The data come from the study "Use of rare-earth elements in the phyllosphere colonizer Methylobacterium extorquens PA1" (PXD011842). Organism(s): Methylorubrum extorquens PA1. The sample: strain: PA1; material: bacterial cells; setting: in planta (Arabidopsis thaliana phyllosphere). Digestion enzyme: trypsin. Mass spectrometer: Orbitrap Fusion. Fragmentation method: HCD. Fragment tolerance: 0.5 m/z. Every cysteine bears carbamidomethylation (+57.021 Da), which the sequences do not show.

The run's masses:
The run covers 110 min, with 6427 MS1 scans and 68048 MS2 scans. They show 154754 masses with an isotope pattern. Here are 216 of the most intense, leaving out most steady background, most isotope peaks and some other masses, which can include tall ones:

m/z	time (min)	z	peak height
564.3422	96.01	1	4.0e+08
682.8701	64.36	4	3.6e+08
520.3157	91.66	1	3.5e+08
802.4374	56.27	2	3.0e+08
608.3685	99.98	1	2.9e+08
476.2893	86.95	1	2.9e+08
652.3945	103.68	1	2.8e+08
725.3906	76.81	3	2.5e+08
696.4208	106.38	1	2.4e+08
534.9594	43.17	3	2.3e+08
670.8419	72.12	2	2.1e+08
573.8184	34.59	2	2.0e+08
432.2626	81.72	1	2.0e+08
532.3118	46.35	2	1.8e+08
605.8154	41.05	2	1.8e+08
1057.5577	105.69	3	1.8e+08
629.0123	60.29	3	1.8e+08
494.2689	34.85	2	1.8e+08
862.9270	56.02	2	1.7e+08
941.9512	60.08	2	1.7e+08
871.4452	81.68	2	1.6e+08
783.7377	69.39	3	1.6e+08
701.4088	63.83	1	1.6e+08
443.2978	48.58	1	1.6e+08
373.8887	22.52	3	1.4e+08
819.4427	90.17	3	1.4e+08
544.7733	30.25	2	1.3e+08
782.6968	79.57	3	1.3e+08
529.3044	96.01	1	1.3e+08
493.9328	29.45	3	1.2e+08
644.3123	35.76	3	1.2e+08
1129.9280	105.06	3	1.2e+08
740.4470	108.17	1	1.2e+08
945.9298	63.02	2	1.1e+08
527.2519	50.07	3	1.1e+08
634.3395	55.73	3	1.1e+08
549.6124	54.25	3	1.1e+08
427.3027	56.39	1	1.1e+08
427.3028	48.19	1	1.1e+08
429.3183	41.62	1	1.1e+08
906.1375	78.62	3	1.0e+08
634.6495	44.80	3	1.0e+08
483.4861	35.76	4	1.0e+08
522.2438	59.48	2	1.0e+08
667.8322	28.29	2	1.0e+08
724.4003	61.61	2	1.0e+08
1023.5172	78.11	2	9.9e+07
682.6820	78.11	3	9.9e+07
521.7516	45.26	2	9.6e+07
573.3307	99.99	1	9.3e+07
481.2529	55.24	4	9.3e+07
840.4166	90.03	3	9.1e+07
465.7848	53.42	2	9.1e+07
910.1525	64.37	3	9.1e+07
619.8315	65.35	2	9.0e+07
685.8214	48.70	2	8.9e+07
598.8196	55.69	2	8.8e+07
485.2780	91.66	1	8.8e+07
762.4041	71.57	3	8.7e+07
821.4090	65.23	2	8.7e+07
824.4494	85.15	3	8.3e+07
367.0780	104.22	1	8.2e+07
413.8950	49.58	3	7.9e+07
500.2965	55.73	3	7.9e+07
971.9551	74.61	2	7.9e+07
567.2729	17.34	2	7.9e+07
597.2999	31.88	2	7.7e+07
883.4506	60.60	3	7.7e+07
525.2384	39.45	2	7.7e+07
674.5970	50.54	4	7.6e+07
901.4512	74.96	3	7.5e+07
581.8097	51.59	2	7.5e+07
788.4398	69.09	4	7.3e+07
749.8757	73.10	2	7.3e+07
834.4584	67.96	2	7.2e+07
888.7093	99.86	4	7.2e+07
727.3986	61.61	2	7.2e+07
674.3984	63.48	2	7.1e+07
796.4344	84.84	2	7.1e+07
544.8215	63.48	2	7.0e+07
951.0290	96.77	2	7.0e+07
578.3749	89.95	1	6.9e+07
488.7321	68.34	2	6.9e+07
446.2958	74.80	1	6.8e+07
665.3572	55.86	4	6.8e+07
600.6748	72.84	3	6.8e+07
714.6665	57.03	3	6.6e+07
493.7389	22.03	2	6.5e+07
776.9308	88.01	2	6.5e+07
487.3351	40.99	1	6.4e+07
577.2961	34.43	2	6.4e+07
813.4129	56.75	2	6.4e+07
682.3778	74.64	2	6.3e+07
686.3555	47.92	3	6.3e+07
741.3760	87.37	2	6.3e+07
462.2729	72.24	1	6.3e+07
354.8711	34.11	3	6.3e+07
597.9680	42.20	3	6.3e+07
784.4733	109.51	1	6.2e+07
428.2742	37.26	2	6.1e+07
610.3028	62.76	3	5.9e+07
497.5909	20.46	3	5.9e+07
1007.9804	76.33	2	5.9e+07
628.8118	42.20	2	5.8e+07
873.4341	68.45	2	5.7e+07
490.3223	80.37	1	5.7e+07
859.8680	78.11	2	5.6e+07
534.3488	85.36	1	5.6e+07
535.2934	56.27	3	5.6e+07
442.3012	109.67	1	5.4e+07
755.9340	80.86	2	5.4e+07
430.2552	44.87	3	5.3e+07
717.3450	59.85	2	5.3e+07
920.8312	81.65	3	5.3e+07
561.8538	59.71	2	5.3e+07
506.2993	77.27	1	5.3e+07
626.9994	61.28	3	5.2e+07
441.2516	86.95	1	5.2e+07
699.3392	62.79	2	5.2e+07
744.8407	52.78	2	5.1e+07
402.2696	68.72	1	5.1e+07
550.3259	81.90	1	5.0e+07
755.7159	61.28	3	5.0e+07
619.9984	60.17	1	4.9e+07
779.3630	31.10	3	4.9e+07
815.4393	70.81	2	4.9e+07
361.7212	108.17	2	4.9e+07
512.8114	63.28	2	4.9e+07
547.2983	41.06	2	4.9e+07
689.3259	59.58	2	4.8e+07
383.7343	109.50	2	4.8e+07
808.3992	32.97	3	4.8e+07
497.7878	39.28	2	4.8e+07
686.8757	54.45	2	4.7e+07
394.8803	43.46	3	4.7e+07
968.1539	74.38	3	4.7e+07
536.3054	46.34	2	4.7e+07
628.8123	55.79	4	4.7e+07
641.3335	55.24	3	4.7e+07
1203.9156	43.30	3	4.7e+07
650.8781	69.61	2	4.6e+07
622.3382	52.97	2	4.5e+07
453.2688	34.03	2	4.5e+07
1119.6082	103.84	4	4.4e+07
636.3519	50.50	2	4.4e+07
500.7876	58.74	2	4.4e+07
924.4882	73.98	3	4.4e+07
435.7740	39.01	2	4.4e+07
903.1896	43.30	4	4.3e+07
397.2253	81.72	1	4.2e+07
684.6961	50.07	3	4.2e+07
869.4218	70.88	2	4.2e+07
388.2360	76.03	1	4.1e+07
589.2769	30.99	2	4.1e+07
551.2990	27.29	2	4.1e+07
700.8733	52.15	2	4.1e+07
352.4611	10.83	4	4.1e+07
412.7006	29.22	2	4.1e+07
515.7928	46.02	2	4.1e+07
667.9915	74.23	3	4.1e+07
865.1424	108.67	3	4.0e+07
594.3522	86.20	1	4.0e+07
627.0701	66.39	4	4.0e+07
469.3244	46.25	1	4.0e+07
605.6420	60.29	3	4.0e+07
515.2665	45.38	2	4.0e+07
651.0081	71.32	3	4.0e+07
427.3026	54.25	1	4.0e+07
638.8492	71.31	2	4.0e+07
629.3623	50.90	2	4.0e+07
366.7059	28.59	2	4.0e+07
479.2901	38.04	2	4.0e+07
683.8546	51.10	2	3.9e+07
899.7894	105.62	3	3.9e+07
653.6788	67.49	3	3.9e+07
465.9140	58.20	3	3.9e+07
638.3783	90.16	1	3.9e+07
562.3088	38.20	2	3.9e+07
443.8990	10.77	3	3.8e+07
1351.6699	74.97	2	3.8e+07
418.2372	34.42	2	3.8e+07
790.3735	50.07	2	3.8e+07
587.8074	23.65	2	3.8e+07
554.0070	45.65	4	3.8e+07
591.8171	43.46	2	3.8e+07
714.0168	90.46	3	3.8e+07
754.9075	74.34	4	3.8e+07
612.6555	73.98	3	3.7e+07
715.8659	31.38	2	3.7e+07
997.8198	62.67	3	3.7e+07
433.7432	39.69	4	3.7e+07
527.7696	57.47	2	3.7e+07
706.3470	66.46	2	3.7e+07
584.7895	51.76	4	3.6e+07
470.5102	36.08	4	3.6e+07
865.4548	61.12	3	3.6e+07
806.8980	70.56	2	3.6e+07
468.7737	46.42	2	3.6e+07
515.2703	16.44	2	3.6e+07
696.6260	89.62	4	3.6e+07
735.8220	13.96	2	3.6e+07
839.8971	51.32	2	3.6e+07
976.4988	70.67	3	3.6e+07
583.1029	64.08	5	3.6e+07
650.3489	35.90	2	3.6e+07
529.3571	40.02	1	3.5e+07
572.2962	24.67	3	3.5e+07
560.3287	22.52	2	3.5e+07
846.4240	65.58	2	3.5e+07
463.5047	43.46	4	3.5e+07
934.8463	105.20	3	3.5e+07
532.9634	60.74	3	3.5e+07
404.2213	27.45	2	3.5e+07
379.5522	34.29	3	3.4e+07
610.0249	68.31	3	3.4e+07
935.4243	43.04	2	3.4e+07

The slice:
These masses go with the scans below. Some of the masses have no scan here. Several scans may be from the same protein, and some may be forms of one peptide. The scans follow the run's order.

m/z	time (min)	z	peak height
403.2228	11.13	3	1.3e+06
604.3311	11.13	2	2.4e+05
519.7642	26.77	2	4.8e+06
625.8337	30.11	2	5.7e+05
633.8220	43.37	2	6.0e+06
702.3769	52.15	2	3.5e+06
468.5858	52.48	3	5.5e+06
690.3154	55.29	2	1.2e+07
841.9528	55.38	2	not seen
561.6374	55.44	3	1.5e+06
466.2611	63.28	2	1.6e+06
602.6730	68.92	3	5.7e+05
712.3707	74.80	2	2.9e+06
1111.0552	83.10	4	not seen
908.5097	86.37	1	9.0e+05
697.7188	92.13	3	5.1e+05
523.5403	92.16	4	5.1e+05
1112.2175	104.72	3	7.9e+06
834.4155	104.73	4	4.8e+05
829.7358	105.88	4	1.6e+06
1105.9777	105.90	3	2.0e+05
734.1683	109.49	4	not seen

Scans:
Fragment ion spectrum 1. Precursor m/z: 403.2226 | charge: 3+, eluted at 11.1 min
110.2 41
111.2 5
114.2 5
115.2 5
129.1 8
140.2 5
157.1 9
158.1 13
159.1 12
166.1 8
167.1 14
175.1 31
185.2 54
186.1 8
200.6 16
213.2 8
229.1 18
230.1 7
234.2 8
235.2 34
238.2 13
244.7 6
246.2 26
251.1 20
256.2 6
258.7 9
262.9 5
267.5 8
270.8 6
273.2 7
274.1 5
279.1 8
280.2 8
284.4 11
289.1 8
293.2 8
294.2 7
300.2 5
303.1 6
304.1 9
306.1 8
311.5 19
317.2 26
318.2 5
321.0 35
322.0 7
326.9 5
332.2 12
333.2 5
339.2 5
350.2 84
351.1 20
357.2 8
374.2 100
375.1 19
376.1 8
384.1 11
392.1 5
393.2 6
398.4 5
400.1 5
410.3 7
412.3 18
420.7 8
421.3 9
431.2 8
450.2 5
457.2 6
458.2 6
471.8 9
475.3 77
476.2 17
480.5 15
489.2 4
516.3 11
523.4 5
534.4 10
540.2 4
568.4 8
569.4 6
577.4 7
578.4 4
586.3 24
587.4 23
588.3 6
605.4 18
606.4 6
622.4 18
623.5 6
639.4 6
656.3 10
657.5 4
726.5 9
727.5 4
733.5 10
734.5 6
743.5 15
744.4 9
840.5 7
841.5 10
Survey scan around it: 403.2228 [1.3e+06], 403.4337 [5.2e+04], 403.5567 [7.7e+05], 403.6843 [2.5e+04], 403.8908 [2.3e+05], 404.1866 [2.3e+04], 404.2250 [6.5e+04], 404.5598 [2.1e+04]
Rank 1: VIHPSAQTGAAR (confidence 0.99)
Labelled peaks:
y4+: 374.2
b3+: 350.2
y5+: 475.3
a2+: 185.2
Imm-H: 110.2
y1+: 175.1
y3+: 317.2
y2+: 246.2
y6-NH3+: 586.3
b3+ iso1: 351.1
y4+ iso1: 375.1
b6+: 605.4
y5+ iso1: 476.2
y5++: 238.2
b3-H2O+: 332.2
b5-H2O+: 516.3
b5+: 534.4
b7+: 733.5
y1-H2O+: 157.1
y4-NH3+: 357.2
b2+: 213.2
y5-H2O+: 457.2
b6+ iso1: 606.4
b6++: 303.1
b7+ iso1: 734.5

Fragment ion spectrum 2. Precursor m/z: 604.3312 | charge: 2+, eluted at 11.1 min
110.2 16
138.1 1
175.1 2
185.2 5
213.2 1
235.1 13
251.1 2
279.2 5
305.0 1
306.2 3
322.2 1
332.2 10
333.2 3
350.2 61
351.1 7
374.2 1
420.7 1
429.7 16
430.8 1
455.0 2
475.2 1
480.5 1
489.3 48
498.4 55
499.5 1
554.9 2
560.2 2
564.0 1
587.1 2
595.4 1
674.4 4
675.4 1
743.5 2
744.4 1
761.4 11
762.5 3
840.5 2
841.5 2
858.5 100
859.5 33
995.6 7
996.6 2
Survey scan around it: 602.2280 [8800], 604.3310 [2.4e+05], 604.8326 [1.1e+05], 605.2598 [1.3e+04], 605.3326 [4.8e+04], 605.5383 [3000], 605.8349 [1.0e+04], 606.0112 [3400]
Rank 1: VIHPSAQTGAAR (confidence 0.99)
Labelled peaks:
y9+: 858.5
b3+: 350.2
y10++: 498.4
y10-H2O++: 489.3
y9+ iso1: 859.5
Imm-H: 110.2
y9++: 429.7
y8+: 761.4
b3-H2O+: 332.2
b3+ iso1: 351.1
y10+: 995.6
a2+: 185.2
y7+: 674.4
y8+ iso1: 762.5
y10+ iso1: 996.6
y8-H2O+: 743.5
y11++: 554.9
y7+ iso1: 675.4
y4+: 374.2

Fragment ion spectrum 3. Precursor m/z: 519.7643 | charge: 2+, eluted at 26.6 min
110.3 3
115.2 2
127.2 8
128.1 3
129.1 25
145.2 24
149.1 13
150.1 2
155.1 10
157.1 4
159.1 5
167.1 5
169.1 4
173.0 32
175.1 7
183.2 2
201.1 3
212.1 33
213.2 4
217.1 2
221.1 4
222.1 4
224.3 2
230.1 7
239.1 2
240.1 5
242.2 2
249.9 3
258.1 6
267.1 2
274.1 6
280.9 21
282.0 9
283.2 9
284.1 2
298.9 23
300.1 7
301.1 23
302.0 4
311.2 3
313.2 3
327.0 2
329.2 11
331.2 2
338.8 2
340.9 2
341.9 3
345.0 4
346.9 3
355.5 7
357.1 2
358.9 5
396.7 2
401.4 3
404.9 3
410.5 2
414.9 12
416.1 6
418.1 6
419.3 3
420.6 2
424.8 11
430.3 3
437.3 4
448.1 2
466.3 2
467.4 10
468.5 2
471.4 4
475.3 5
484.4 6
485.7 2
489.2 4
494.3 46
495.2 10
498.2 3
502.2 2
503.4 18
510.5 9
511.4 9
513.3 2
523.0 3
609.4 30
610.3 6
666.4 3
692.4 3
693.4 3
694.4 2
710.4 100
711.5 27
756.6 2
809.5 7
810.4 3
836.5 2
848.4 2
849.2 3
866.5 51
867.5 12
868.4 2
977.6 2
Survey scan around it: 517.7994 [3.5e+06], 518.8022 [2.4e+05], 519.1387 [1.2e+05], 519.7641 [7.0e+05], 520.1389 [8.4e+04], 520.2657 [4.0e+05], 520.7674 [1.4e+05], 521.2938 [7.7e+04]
Rank 1: ATGVTDGYVR (confidence 0.99)
Labelled peaks:
y6+: 710.4
y8+: 866.5
y4+: 494.3
b3-H2O+: 212.1
b2+: 173.0
y5+: 609.4
y6+ iso1: 711.5
a2+: 145.2
a4+: 301.1
y8+ iso1: 867.5
y8-H2O++: 424.8
b4+: 329.2
y4+ iso1: 495.2
b2-H2O+: 155.1
p-H2O++: 510.5
b3+: 230.1
y7+: 809.5
y1+: 175.1
y5+ iso1: 610.3
y2+: 274.1
y3+: 437.3
y1-H2O+: 157.1
b4-H2O+: 311.2
b5+: 430.3
y7+ iso1: 810.4
y6-H2O+: 692.4
y8-H2O+: 848.4

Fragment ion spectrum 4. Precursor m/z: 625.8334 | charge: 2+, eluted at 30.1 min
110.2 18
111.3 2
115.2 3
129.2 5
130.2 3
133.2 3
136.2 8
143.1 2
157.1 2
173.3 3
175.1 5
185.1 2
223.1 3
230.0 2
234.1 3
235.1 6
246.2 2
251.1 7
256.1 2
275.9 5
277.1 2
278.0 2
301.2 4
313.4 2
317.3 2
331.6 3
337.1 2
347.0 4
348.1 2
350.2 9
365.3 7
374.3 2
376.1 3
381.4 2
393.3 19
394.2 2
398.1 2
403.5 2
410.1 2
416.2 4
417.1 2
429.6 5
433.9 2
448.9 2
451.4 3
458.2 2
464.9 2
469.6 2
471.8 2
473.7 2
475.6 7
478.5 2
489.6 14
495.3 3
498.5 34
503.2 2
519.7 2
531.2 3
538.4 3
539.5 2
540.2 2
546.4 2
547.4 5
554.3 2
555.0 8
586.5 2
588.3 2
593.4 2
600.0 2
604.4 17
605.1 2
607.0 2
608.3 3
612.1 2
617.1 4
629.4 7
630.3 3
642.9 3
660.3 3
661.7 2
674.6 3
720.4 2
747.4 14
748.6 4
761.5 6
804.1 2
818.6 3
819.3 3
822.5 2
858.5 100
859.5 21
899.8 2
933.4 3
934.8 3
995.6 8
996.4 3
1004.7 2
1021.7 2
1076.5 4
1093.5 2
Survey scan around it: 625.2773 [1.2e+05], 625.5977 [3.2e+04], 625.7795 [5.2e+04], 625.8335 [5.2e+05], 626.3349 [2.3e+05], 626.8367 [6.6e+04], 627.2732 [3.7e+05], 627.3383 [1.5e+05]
Compared with scan 2, the neutral mass is about 43.00 Da heavier. The peaks in common include that scan's y4+, y8+, y9+, y10+ and y10++. Moved by the same mass: scan 2's b3+ to 393.3.
Rank 1: [Carbamyl]-VIHPSAQTGAAR (confidence 0.85)
Labelled peaks:
y9+: 858.5
y10++: 498.5
b3+: 393.3
Imm-H: 110.2
y10-H2O++: 489.6
y10+: 995.6
a3+: 365.3
y8+: 761.5
y1+: 175.1
b11+: 1076.5
a1+: 115.2
b1+: 143.1
y3+: 317.3
b2+: 256.1
y2+: 246.2
y4+: 374.3
b3+ iso1: 394.2

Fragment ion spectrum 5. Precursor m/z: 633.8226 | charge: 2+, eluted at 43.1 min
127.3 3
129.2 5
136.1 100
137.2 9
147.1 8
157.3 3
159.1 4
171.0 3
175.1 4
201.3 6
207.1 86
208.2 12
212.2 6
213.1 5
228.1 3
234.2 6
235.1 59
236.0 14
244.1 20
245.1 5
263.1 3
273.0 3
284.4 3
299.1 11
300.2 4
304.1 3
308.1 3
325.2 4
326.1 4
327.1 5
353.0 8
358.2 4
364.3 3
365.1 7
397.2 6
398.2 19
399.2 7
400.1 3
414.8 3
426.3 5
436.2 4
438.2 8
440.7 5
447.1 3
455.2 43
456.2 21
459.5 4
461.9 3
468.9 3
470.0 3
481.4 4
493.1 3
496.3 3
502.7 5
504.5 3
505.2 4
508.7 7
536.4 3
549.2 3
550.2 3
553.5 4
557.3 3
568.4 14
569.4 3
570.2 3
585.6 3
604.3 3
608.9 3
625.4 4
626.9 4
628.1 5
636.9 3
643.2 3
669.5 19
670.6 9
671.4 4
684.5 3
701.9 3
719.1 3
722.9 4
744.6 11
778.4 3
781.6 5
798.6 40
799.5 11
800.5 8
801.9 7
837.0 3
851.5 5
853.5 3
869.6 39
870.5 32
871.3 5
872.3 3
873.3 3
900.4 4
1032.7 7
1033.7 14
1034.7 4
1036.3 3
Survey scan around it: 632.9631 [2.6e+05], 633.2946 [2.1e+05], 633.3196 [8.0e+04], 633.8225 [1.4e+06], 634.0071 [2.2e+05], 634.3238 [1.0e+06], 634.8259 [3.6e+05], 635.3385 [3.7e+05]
Rank 1: AYYAETLPNPK (confidence 0.99)
Labelled peaks:
Imm-Y: 136.1
a2+: 207.1
b2+: 235.1
y4+: 455.2
y7+: 798.6
y8+: 869.6
y2+: 244.1
b3+: 398.2
y6+: 669.5
y5+: 568.4
y7+ iso1: 799.5
y6+ iso1: 670.6
y1+: 147.1
y4-NH3+: 438.2
b3+ iso1: 399.2
y8-H2O+: 851.5
y3+: 358.2
y5+ iso1: 569.4

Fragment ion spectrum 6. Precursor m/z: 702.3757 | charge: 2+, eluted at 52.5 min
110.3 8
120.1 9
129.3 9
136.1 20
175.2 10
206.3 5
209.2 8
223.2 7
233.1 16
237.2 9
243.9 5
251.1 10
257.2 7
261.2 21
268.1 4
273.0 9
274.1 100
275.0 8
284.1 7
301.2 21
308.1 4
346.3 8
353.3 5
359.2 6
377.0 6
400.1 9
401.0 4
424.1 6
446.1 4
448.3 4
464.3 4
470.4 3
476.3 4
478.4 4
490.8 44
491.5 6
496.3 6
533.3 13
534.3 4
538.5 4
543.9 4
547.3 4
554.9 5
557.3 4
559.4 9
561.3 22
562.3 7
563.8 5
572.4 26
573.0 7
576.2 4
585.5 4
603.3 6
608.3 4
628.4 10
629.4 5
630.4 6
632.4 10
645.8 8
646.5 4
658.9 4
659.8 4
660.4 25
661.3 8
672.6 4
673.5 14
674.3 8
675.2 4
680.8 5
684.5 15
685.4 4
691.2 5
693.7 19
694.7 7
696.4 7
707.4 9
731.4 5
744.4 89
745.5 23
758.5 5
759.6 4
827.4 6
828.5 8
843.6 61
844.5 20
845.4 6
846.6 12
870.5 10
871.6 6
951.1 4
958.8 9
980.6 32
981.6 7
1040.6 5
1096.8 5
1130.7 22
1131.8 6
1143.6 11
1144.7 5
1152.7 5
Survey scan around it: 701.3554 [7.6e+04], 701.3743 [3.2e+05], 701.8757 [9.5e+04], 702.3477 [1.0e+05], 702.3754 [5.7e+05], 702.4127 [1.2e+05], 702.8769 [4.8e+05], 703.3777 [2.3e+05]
Rank 1: LFYHVANIGDVR (confidence 0.99)
Labelled peaks:
y2+: 274.1
y7+: 744.4
y8+: 843.6
y9++: 490.8
y9+: 980.6
y10++: 572.4
b5+: 660.4
y7+ iso1: 745.5
b10+: 1130.7
b4+: 561.3
b2+: 261.2
Imm-Y: 136.1
y8+ iso1: 844.5
p-H2O++: 693.7
a2+: 233.1
y6+: 673.5
a4+: 533.3
y10+: 1143.6
a5+: 632.4
y1+: 175.2
Imm-F: 120.1
y5+: 559.4
y11++: 645.8
b7-NH3+: 828.5
b5+ iso1: 661.3
b4+ iso1: 562.3
y9+ iso1: 981.6
y2-NH3+: 257.2
b10+ iso1: 1131.8
b7-H2O+: 827.4
b6+: 731.4
y10+ iso1: 1144.7

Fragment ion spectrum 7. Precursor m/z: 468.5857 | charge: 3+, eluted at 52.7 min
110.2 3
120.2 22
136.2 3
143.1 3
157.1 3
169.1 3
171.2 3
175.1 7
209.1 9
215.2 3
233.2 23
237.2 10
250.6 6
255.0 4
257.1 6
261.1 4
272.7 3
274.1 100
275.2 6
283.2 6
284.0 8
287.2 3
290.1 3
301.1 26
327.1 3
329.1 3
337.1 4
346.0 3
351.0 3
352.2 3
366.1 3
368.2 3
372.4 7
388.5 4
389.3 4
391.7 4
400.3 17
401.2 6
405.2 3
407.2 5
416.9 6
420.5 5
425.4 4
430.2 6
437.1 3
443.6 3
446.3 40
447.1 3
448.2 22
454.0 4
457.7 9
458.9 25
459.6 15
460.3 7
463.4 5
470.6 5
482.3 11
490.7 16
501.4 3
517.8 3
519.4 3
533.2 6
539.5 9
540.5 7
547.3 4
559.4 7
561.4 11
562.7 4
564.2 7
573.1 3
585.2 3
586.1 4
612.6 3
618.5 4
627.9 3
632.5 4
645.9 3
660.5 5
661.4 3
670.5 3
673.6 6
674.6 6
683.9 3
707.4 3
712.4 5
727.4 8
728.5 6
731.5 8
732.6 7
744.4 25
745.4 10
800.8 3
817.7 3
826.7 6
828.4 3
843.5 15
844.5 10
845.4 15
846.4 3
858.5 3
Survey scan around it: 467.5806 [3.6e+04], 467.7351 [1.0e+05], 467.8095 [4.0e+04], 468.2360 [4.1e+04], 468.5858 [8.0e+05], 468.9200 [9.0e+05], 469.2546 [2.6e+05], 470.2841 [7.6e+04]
The same neutral mass as scan 6, at another charge and at about the same time. Recurring here: scan 6's b5+, b6+, y1+, y2+, y5+, y7+, y8+ and y9++.
Rank 1: LFYHVANIGDVR (confidence 0.99)
Labelled peaks:
y2+: 274.1
y4+: 446.3
y7+: 744.4
a2+: 233.2
Imm-F: 120.2
y9++: 490.7
b7+: 845.4
y8+: 843.5
b4+: 561.4
y8+ iso1: 844.5
y7+ iso1: 745.4
y7-NH3+: 727.4
b6+: 731.5
y1+: 175.1
y5+: 559.4
b5+: 660.5
y3+: 389.3
b7+ iso1: 846.4
y4+ iso1: 447.1

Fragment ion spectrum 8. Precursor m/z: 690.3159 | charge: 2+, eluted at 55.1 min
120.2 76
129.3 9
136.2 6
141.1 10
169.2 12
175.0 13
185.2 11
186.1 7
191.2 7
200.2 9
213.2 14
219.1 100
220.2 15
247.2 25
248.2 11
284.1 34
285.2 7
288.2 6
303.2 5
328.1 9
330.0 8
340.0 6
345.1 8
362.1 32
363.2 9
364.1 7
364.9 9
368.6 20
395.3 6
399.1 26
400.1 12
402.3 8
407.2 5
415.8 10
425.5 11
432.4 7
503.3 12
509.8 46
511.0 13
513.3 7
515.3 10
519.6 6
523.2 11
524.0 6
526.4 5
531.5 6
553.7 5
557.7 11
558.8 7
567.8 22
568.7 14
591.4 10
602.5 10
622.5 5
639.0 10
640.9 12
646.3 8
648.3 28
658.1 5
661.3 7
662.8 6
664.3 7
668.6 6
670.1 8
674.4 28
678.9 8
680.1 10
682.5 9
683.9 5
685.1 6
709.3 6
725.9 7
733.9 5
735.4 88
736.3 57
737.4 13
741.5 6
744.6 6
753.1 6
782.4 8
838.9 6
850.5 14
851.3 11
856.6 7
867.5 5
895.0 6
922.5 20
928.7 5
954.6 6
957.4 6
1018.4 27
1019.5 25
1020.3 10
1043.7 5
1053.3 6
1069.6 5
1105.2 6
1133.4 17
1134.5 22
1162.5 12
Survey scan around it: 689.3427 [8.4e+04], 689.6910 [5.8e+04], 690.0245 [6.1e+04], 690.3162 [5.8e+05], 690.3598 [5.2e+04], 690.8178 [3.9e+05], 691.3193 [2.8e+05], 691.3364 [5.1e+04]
Rank 1: FVDPADPDNFSR (confidence 0.99)
Labelled peaks:
a2+: 219.1
y6+: 735.4
y9++: 509.8
b3+: 362.1
y9+: 1018.4
b2+: 247.2
y10+: 1133.4
y7+: 850.5
y1+: 175.0
y4+: 523.2
b3+ iso1: 363.2

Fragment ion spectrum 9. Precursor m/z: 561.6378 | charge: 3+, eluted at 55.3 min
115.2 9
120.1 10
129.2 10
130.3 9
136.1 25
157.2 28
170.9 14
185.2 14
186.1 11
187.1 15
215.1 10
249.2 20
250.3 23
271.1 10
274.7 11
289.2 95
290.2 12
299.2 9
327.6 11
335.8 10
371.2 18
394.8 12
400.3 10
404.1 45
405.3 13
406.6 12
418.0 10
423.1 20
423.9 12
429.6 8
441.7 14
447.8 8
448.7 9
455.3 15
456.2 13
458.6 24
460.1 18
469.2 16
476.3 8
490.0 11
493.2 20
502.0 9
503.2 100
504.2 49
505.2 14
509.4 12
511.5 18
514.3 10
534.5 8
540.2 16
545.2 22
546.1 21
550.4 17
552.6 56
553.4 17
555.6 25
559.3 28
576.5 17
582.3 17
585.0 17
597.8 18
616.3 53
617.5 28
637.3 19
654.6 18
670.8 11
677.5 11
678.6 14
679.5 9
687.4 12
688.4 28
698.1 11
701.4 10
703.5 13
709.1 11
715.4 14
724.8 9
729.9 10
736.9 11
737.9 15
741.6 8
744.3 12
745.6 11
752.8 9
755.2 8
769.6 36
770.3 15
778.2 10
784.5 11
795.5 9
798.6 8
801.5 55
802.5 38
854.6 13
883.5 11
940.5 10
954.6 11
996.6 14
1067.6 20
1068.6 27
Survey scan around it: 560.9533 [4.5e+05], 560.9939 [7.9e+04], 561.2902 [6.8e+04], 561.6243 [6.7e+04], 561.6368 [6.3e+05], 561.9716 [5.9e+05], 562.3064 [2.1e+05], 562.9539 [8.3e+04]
Rank 1: YLGGHGIAIGGAIVDGGR (confidence 0.99)
Labelled peaks:
y5+: 503.2
y3+: 289.2
y9+: 801.5
y6+: 616.3
y4+: 404.1
b8+: 769.6
y6+ iso1: 617.5
a2+: 249.2
b12+: 1067.6
b11+: 996.6
b9++: 441.7
y4+ iso1: 405.3
y8+: 744.3
y7+: 687.4
b15++: 698.1
b12++: 534.5
b17++: 755.2

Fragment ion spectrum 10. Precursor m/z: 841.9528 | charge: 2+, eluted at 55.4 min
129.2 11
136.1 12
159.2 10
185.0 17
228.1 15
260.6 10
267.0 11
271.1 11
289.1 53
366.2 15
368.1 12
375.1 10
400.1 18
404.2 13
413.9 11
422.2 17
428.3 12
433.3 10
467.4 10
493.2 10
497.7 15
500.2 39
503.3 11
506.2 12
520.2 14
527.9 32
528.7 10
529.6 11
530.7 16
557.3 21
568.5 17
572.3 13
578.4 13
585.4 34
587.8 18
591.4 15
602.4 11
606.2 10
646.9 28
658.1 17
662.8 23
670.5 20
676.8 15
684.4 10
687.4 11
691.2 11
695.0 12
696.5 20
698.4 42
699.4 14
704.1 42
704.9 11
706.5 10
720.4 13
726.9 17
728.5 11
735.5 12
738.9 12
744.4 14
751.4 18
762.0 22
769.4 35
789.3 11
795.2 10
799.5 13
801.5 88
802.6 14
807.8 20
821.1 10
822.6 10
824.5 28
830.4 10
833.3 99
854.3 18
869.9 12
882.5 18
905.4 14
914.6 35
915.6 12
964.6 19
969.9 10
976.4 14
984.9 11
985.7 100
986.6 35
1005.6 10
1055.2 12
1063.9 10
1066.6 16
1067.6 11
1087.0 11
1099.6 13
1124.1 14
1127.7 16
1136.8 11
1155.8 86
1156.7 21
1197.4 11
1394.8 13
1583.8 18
Same neutral mass as scan 9, in a different charge state and at about the same time. Shared peaks include scan 9's b8+, y3+, y4+, y5+, y7+, y8+ and y9+.
Rank 1: YLGGHGIAIGGAIVDGGR (confidence 0.99)
Labelled peaks:
y11+: 985.7
p-H2O++: 833.3
y9+: 801.5
y13+: 1155.8
y3+: 289.1
y16++: 704.1
b7+: 698.4
b8+: 769.4
y10+: 914.6
y11+ iso1: 986.6
b6+: 585.4
y14++: 646.9
y13+ iso1: 1156.7
a6+: 557.3
a7+ or y7-NH3+: 670.5
b9+: 882.5
b8-H2O+: 751.4
b7+ iso1: 699.4
y9+ iso1: 802.6
y8+: 744.4
y4+: 404.2
b15+: 1394.8
y13++: 578.4
y10+ iso1: 915.6
y7+: 687.4
y5+: 503.3
y3-H2O+: 271.1

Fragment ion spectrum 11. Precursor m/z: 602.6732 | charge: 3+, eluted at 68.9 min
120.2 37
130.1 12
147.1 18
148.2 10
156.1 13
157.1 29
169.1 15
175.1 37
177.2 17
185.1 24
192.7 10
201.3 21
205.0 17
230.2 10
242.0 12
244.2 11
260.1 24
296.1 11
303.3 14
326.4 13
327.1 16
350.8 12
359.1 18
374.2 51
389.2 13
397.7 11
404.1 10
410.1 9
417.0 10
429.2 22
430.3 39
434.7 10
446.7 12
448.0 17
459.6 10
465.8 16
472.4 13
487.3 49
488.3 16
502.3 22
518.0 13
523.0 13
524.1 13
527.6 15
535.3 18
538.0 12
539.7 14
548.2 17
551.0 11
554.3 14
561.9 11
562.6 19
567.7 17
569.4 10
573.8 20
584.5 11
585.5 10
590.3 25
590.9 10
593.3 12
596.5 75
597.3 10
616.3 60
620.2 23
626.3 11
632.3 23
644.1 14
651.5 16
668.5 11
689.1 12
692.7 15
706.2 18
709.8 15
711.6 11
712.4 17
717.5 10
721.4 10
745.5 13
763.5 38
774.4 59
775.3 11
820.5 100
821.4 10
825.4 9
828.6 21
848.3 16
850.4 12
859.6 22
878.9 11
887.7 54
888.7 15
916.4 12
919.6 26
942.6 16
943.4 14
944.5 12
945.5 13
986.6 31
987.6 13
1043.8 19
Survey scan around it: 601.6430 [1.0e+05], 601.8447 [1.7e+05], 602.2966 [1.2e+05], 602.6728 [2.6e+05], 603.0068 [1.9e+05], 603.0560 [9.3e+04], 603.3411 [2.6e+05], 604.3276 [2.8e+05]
Rank 1: ILRGGYGGLVGFELAAGR (confidence 0.99)
Labelled peaks:
y8+: 820.5
y6+: 616.3
b8+: 774.4
y4+: 374.2
y5+: 487.3
y7+: 763.5
y1+: 175.1
Imm-F: 120.2
b10+: 986.6
y1-H2O+: 157.1
y12++: 573.8
y15++: 712.4
y5+ iso1: 488.3
y3+: 303.3
b10+ iso1: 987.6
b8+ iso1: 775.3
y8+ iso1: 821.4

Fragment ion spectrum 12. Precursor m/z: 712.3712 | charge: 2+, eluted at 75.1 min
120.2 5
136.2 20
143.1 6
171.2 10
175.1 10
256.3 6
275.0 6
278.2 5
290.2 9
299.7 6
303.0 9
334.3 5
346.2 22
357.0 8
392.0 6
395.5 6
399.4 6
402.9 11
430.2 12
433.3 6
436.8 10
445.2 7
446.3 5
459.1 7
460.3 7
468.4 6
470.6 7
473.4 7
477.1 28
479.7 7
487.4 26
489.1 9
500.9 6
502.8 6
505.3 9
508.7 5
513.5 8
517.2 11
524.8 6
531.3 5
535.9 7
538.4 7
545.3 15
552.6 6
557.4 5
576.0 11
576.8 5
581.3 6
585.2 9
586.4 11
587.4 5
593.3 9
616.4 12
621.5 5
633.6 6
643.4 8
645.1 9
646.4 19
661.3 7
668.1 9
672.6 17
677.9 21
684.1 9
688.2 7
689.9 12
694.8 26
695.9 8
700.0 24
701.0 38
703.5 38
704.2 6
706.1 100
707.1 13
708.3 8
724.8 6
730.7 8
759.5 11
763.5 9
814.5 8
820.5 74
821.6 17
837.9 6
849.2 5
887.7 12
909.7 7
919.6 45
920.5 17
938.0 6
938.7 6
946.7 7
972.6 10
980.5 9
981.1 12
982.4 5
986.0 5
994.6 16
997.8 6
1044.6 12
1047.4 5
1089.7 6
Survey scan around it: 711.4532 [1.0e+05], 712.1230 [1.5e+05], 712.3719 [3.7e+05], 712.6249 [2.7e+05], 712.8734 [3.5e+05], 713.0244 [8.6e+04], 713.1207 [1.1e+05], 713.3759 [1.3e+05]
Relative to scan 11, this peptide measures about 382.27 Da lighter. Shared peaks include scan 11's y1+, y5+, y6+, y7+ and y8+.
Rank 1: GGYGGLVGFELAAGR (confidence 0.99)
Labelled peaks:
y8+: 820.5
y9+: 919.6
p-H2O++: 703.5
y5+: 487.4
Imm-Y: 136.2
y9+ iso1: 920.5
y8+ iso1: 821.6
y11++: 545.3
y6+: 616.4
b7-H2O+: 586.4
y1+: 175.1
b6+: 505.3
y7+: 763.5
y14++: 684.1
b8-H2O+: 643.4
b8+: 661.3
y11+: 1089.7
Imm-F: 120.2
b7-H2O+ iso1: 587.4
b3+: 278.2

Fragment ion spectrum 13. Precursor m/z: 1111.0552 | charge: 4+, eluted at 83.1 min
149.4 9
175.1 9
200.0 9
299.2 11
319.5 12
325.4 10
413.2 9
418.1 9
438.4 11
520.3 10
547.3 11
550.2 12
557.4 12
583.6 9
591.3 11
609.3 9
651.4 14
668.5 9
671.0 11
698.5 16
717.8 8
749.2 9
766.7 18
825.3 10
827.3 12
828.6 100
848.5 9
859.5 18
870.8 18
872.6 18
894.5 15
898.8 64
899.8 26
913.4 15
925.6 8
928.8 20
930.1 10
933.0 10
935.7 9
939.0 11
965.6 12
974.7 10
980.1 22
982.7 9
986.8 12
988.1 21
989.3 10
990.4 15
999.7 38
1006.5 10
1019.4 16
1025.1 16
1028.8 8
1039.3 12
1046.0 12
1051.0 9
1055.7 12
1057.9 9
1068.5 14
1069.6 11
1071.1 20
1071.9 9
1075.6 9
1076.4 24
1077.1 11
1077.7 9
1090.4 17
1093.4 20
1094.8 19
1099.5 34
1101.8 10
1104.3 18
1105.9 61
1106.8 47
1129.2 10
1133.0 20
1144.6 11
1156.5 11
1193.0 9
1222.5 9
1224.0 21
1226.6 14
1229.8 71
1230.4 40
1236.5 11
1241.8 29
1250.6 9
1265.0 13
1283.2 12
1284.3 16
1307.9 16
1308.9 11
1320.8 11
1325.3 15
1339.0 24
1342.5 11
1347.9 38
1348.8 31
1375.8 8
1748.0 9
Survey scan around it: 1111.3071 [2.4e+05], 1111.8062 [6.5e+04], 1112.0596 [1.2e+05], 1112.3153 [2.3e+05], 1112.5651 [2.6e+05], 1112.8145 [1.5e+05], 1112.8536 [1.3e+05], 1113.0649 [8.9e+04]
Rank 1: FDWAAYPDRQPALNTPDPSYHGAVWTEAARPIGPVAYALR as its M+1 isotope (confidence 0.60)
Labelled peaks:
y34+++: 1229.8
y25+++: 898.8
y19++: 999.7
y25++: 1347.9
y23++ or b22-H2O++: 1241.8
b17++: 980.1
y35+++: 1284.3
y36+++: 1307.9
y20++: 1068.5
b5+: 591.3
b29+++: 1077.1
b4+: 520.3
b21++ or a10+: 1222.5
y17++: 935.7
b10+ or b22++: 1250.6
y1+: 175.1

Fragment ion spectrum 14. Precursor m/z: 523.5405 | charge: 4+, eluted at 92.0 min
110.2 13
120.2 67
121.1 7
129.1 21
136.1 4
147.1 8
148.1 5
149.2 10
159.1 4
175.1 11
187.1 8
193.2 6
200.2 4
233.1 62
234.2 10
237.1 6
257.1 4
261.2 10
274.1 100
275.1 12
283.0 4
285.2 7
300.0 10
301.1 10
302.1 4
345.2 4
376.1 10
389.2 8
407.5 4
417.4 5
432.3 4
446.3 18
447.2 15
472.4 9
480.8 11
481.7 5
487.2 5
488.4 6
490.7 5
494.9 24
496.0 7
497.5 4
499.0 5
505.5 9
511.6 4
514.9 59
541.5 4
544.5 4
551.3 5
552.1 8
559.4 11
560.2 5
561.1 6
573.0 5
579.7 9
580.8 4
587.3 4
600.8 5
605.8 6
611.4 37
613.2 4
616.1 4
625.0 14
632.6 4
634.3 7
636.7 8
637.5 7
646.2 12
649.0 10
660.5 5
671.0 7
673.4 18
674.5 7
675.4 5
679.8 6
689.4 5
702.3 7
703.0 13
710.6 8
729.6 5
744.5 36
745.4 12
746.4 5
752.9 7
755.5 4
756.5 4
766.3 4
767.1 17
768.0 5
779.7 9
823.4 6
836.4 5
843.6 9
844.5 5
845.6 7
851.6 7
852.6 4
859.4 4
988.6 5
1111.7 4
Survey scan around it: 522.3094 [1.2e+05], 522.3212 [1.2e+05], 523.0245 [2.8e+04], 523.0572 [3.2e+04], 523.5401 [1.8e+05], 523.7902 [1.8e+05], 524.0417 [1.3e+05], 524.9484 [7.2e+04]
Relative to scan 6, this peptide measures about 687.40 Da heavier. Shared peaks include scan 6's y1+, y2+, y5+, y6+, y7+, y8+ and y11++.
Rank 1: FIDALKLFYHVANIGDVR (confidence 0.99)
Labelled peaks:
y2+: 274.1
Imm-F: 120.2
a2+: 233.1
y16+++: 611.4
y7+: 744.5
y4+: 446.3
y6+: 673.4
b13++: 767.1
b10++: 625.0
Imm-H: 110.2
y11++: 646.2
y7+ iso1: 745.4
y5+: 559.4
y1+: 175.1
b2+: 261.2
b3+: 376.1
y17+++: 649.0
y8+: 843.6
y3+: 389.2
y8+ iso1: 844.5
Imm-Y: 136.1
b9+: 1111.7

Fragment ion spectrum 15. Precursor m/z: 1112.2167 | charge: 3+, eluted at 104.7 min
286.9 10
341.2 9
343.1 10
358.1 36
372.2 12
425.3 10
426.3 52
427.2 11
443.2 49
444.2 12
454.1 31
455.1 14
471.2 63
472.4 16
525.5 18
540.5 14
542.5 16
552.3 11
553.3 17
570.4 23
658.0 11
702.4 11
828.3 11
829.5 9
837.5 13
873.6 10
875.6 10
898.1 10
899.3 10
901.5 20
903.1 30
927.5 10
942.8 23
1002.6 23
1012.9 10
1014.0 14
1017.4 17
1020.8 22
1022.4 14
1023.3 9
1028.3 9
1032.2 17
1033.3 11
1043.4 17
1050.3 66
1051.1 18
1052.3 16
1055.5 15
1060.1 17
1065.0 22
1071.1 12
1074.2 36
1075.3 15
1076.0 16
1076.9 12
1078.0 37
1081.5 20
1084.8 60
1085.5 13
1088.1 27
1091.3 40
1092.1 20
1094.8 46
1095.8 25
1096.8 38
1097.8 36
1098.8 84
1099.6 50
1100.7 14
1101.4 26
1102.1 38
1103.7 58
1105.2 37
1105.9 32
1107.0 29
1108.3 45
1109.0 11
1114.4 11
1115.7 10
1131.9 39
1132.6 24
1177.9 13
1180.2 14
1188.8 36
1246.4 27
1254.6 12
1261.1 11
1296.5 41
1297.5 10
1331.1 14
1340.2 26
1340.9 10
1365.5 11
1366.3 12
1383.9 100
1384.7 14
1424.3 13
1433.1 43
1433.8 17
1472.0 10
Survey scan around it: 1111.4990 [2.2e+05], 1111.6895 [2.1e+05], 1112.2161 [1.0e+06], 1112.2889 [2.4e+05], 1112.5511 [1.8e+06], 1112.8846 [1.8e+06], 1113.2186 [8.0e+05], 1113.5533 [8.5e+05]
Rank 1: AGDNIVSSTDLYGGTWNLFAHTLAEQGIEVR (confidence 0.90)
Labelled peaks:
y19++: 1050.3
b5+: 471.2
y26++: 1433.1
y23++: 1296.5
y20++: 1131.9
b4+: 358.1
b6+: 570.4
y16++: 942.8
y8+: 901.5
b6-NH3+: 553.3
b5+ iso1: 472.4
b11-H2O+: 1055.5
b9-NH3+: 828.3
b6-H2O+: 552.3
y10+: 1115.7
b4-NH3+: 341.2

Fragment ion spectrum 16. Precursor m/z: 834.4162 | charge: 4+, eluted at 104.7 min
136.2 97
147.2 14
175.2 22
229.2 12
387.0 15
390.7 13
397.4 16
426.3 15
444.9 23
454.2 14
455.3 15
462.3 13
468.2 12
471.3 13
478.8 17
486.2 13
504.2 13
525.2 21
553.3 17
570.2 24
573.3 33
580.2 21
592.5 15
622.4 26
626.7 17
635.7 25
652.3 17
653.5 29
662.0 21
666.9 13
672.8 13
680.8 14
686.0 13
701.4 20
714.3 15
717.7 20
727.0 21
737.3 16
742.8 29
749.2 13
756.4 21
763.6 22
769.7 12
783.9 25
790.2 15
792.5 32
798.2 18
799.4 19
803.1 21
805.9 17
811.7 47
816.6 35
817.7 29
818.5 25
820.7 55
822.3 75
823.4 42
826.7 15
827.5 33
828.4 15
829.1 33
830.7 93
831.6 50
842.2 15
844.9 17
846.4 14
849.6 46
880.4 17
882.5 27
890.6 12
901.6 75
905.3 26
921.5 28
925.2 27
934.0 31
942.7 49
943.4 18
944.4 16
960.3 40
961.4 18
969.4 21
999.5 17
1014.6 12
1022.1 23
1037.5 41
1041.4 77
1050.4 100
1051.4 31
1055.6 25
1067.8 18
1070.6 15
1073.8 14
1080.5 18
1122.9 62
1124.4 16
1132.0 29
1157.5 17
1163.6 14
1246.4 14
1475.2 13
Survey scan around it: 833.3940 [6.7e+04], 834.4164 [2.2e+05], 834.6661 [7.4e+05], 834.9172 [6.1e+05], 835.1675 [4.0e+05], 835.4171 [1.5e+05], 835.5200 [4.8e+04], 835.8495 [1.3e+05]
The same neutral mass as scan 15, at another charge and at about the same time. Shared peaks include scan 15's b5+, b6+, y8+, y16++, y19++ and y20++.
Rank 1: AGDNIVSSTDLYGGTWNLFAHTLAEQGIEVR (confidence 0.99)
Labelled peaks:
y19++: 1050.4
Imm-Y: 136.2
y8+: 901.6
y16++: 942.7
y15++: 849.6
b10+: 960.3
b9-H2O+: 827.5
y5+: 573.3
y21+++ or y14++: 792.5
y20++: 1132.0
b11-H2O+: 1055.6
b6+: 570.2
y1+: 175.2
y6+: 701.4
b10+ iso1: 961.4
b6-NH3+: 553.3
b9-H2O+ iso1: 828.4
b5-NH3+: 454.2
b5+: 471.3
y9+: 1014.6

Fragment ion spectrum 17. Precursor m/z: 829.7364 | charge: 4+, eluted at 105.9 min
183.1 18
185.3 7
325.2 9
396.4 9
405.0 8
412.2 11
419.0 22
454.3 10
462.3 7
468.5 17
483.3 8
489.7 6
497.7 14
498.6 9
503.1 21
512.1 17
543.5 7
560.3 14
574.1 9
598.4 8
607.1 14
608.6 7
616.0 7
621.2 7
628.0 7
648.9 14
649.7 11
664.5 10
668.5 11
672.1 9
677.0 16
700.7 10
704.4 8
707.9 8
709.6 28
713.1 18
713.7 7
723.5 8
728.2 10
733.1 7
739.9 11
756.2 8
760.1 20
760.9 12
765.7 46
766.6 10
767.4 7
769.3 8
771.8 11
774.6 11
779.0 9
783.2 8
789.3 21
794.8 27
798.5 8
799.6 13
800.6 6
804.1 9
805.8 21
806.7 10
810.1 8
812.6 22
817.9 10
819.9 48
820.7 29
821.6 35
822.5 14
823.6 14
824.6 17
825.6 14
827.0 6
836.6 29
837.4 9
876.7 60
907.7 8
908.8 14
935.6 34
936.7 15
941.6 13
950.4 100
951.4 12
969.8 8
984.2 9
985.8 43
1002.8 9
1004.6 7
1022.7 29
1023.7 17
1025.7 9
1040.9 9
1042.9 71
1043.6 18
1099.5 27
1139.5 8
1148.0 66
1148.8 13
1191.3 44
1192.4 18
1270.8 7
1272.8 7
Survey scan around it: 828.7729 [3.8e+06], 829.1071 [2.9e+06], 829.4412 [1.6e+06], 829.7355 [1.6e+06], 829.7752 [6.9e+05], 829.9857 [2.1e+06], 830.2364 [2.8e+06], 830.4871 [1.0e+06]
Rank 1: LLRDLGPAVSPLNAFLTLQGIETLPLRIER (confidence 0.99)
Labelled peaks:
y16++: 950.4
y18++: 1042.9
y20++: 1148.0
y15++: 876.7
y20+++ or b7+: 765.7
y21++: 1191.3
y17++: 985.8
b9+: 935.6
b8+: 836.6
b10+: 1022.7
b14++: 709.6
y21+++: 794.8
y19++: 1099.5
b8++: 419.0
b10+ iso1: 1023.7
b10++: 512.1
b9++: 468.5
b9+ iso1: 936.7
b6+: 668.5
b8+ iso1: 837.4
a9+: 907.7
b15++: 783.2
b10-H2O+: 1004.6

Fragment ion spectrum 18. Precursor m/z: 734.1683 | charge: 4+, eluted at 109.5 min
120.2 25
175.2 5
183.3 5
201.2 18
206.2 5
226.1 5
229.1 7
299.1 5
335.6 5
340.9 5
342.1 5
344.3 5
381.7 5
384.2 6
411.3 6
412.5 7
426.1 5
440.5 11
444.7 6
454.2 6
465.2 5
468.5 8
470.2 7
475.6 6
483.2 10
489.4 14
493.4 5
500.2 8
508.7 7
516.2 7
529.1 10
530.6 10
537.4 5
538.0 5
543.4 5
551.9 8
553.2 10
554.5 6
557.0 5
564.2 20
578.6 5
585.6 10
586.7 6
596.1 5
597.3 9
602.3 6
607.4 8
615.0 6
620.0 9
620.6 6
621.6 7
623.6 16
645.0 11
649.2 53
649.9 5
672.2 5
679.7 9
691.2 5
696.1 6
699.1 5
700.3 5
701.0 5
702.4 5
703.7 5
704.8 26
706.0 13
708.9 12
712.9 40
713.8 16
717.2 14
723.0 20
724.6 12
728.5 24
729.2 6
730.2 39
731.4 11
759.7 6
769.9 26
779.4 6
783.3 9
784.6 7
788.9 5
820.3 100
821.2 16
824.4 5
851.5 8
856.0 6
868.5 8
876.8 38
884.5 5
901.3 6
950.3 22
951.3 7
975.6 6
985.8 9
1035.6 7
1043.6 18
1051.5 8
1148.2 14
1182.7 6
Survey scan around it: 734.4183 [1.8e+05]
Relative to scan 17, the neutral mass is about 382.27 Da lighter. The peaks in common include that scan's y15++, y16++, y17++ and y20++. Shifted by that mass: scan 17's b8+ to 454.2 (b5+ here), b9+ to 553.2 (b6+ here).
Rank 1: DLGPAVSPLNAFLTLQGIETLPLRIER (confidence 0.99)
Labelled peaks:
y14++: 820.3
y11++: 649.2
y12++: 712.9
y15++: 876.8
y13++: 769.9
Imm-F: 120.2
y16++: 950.3
a2+: 201.2
y20++: 1148.2
b6+: 553.2
y17++: 985.8
y6+: 783.3
b11+: 1035.6
b2+: 229.1
b5+: 454.2
y1+: 175.2

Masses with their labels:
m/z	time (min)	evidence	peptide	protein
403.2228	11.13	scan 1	VIHPSAQTGAAR	O-acetylhomoserine/O-acetylserine sulfhydrylase (B7KWB7)
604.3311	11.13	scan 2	VIHPSAQTGAAR	O-acetylhomoserine/O-acetylserine sulfhydrylase (B7KWB7)
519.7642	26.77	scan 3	ATGVTDGYVR	O-acetylhomoserine/O-acetylserine sulfhydrylase (B7KWB7)
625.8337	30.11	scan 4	[Carbamyl]-VIHPSAQTGAAR	O-acetylhomoserine/O-acetylserine sulfhydrylase (B7KWB7)
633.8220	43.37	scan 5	AYYAETLPNPK	O-acetylhomoserine/O-acetylserine sulfhydrylase (B7KWB7)
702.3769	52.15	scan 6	LFYHVANIGDVR	O-acetylhomoserine/O-acetylserine sulfhydrylase (B7KWB7)
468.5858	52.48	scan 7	LFYHVANIGDVR	O-acetylhomoserine/O-acetylserine sulfhydrylase (B7KWB7)
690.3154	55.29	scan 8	FVDPADPDNFSR	O-acetylhomoserine/O-acetylserine sulfhydrylase (B7KWB7)
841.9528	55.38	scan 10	YLGGHGIAIGGAIVDGGR	O-acetylhomoserine/O-acetylserine sulfhydrylase (B7KWB7)
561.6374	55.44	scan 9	YLGGHGIAIGGAIVDGGR	O-acetylhomoserine/O-acetylserine sulfhydrylase (B7KWB7)
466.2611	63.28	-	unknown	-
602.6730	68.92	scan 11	ILRGGYGGLVGFELAAGR	O-acetylhomoserine/O-acetylserine sulfhydrylase (B7KWB7)
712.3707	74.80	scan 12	GGYGGLVGFELAAGR	O-acetylhomoserine/O-acetylserine sulfhydrylase (B7KWB7)
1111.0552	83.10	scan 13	FDWAAYPDRQPALNTPDPSYHGAVWTEAARPIGPVAYALR as its M+1 isotope (uncertain)	O-acetylhomoserine/O-acetylserine sulfhydrylase (B7KWB7), if the peptide is right
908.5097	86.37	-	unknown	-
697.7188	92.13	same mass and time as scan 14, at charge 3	FIDALKLFYHVANIGDVR	O-acetylhomoserine/O-acetylserine sulfhydrylase (B7KWB7)
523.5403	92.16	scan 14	FIDALKLFYHVANIGDVR	O-acetylhomoserine/O-acetylserine sulfhydrylase (B7KWB7)
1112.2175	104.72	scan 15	AGDNIVSSTDLYGGTWNLFAHTLAEQGIEVR	O-acetylhomoserine/O-acetylserine sulfhydrylase (B7KWB7)
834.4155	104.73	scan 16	AGDNIVSSTDLYGGTWNLFAHTLAEQGIEVR	O-acetylhomoserine/O-acetylserine sulfhydrylase (B7KWB7)
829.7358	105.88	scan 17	LLRDLGPAVSPLNAFLTLQGIETLPLRIER	O-acetylhomoserine/O-acetylserine sulfhydrylase (B7KWB7)
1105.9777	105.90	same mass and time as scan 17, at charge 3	LLRDLGPAVSPLNAFLTLQGIETLPLRIER	O-acetylhomoserine/O-acetylserine sulfhydrylase (B7KWB7)
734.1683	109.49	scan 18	DLGPAVSPLNAFLTLQGIETLPLRIER	O-acetylhomoserine/O-acetylserine sulfhydrylase (B7KWB7)

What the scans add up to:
- Scans 1, 2, 3, 4, 5, 6, 7, 8, 9, 10, 11, 12, 14, 15, 16, 17 and 18: 12 peptides of O-acetylhomoserine/O-acetylserine sulfhydrylase (Mchl_3654, B7KWB7, Methylorubrum extorquens). These scans cover residues 104-146, 154-164, 212-229, 274-303, 324-335, 341-358, 364-381 and 402-411 of its 440 residues. Scan 13 may belong here too.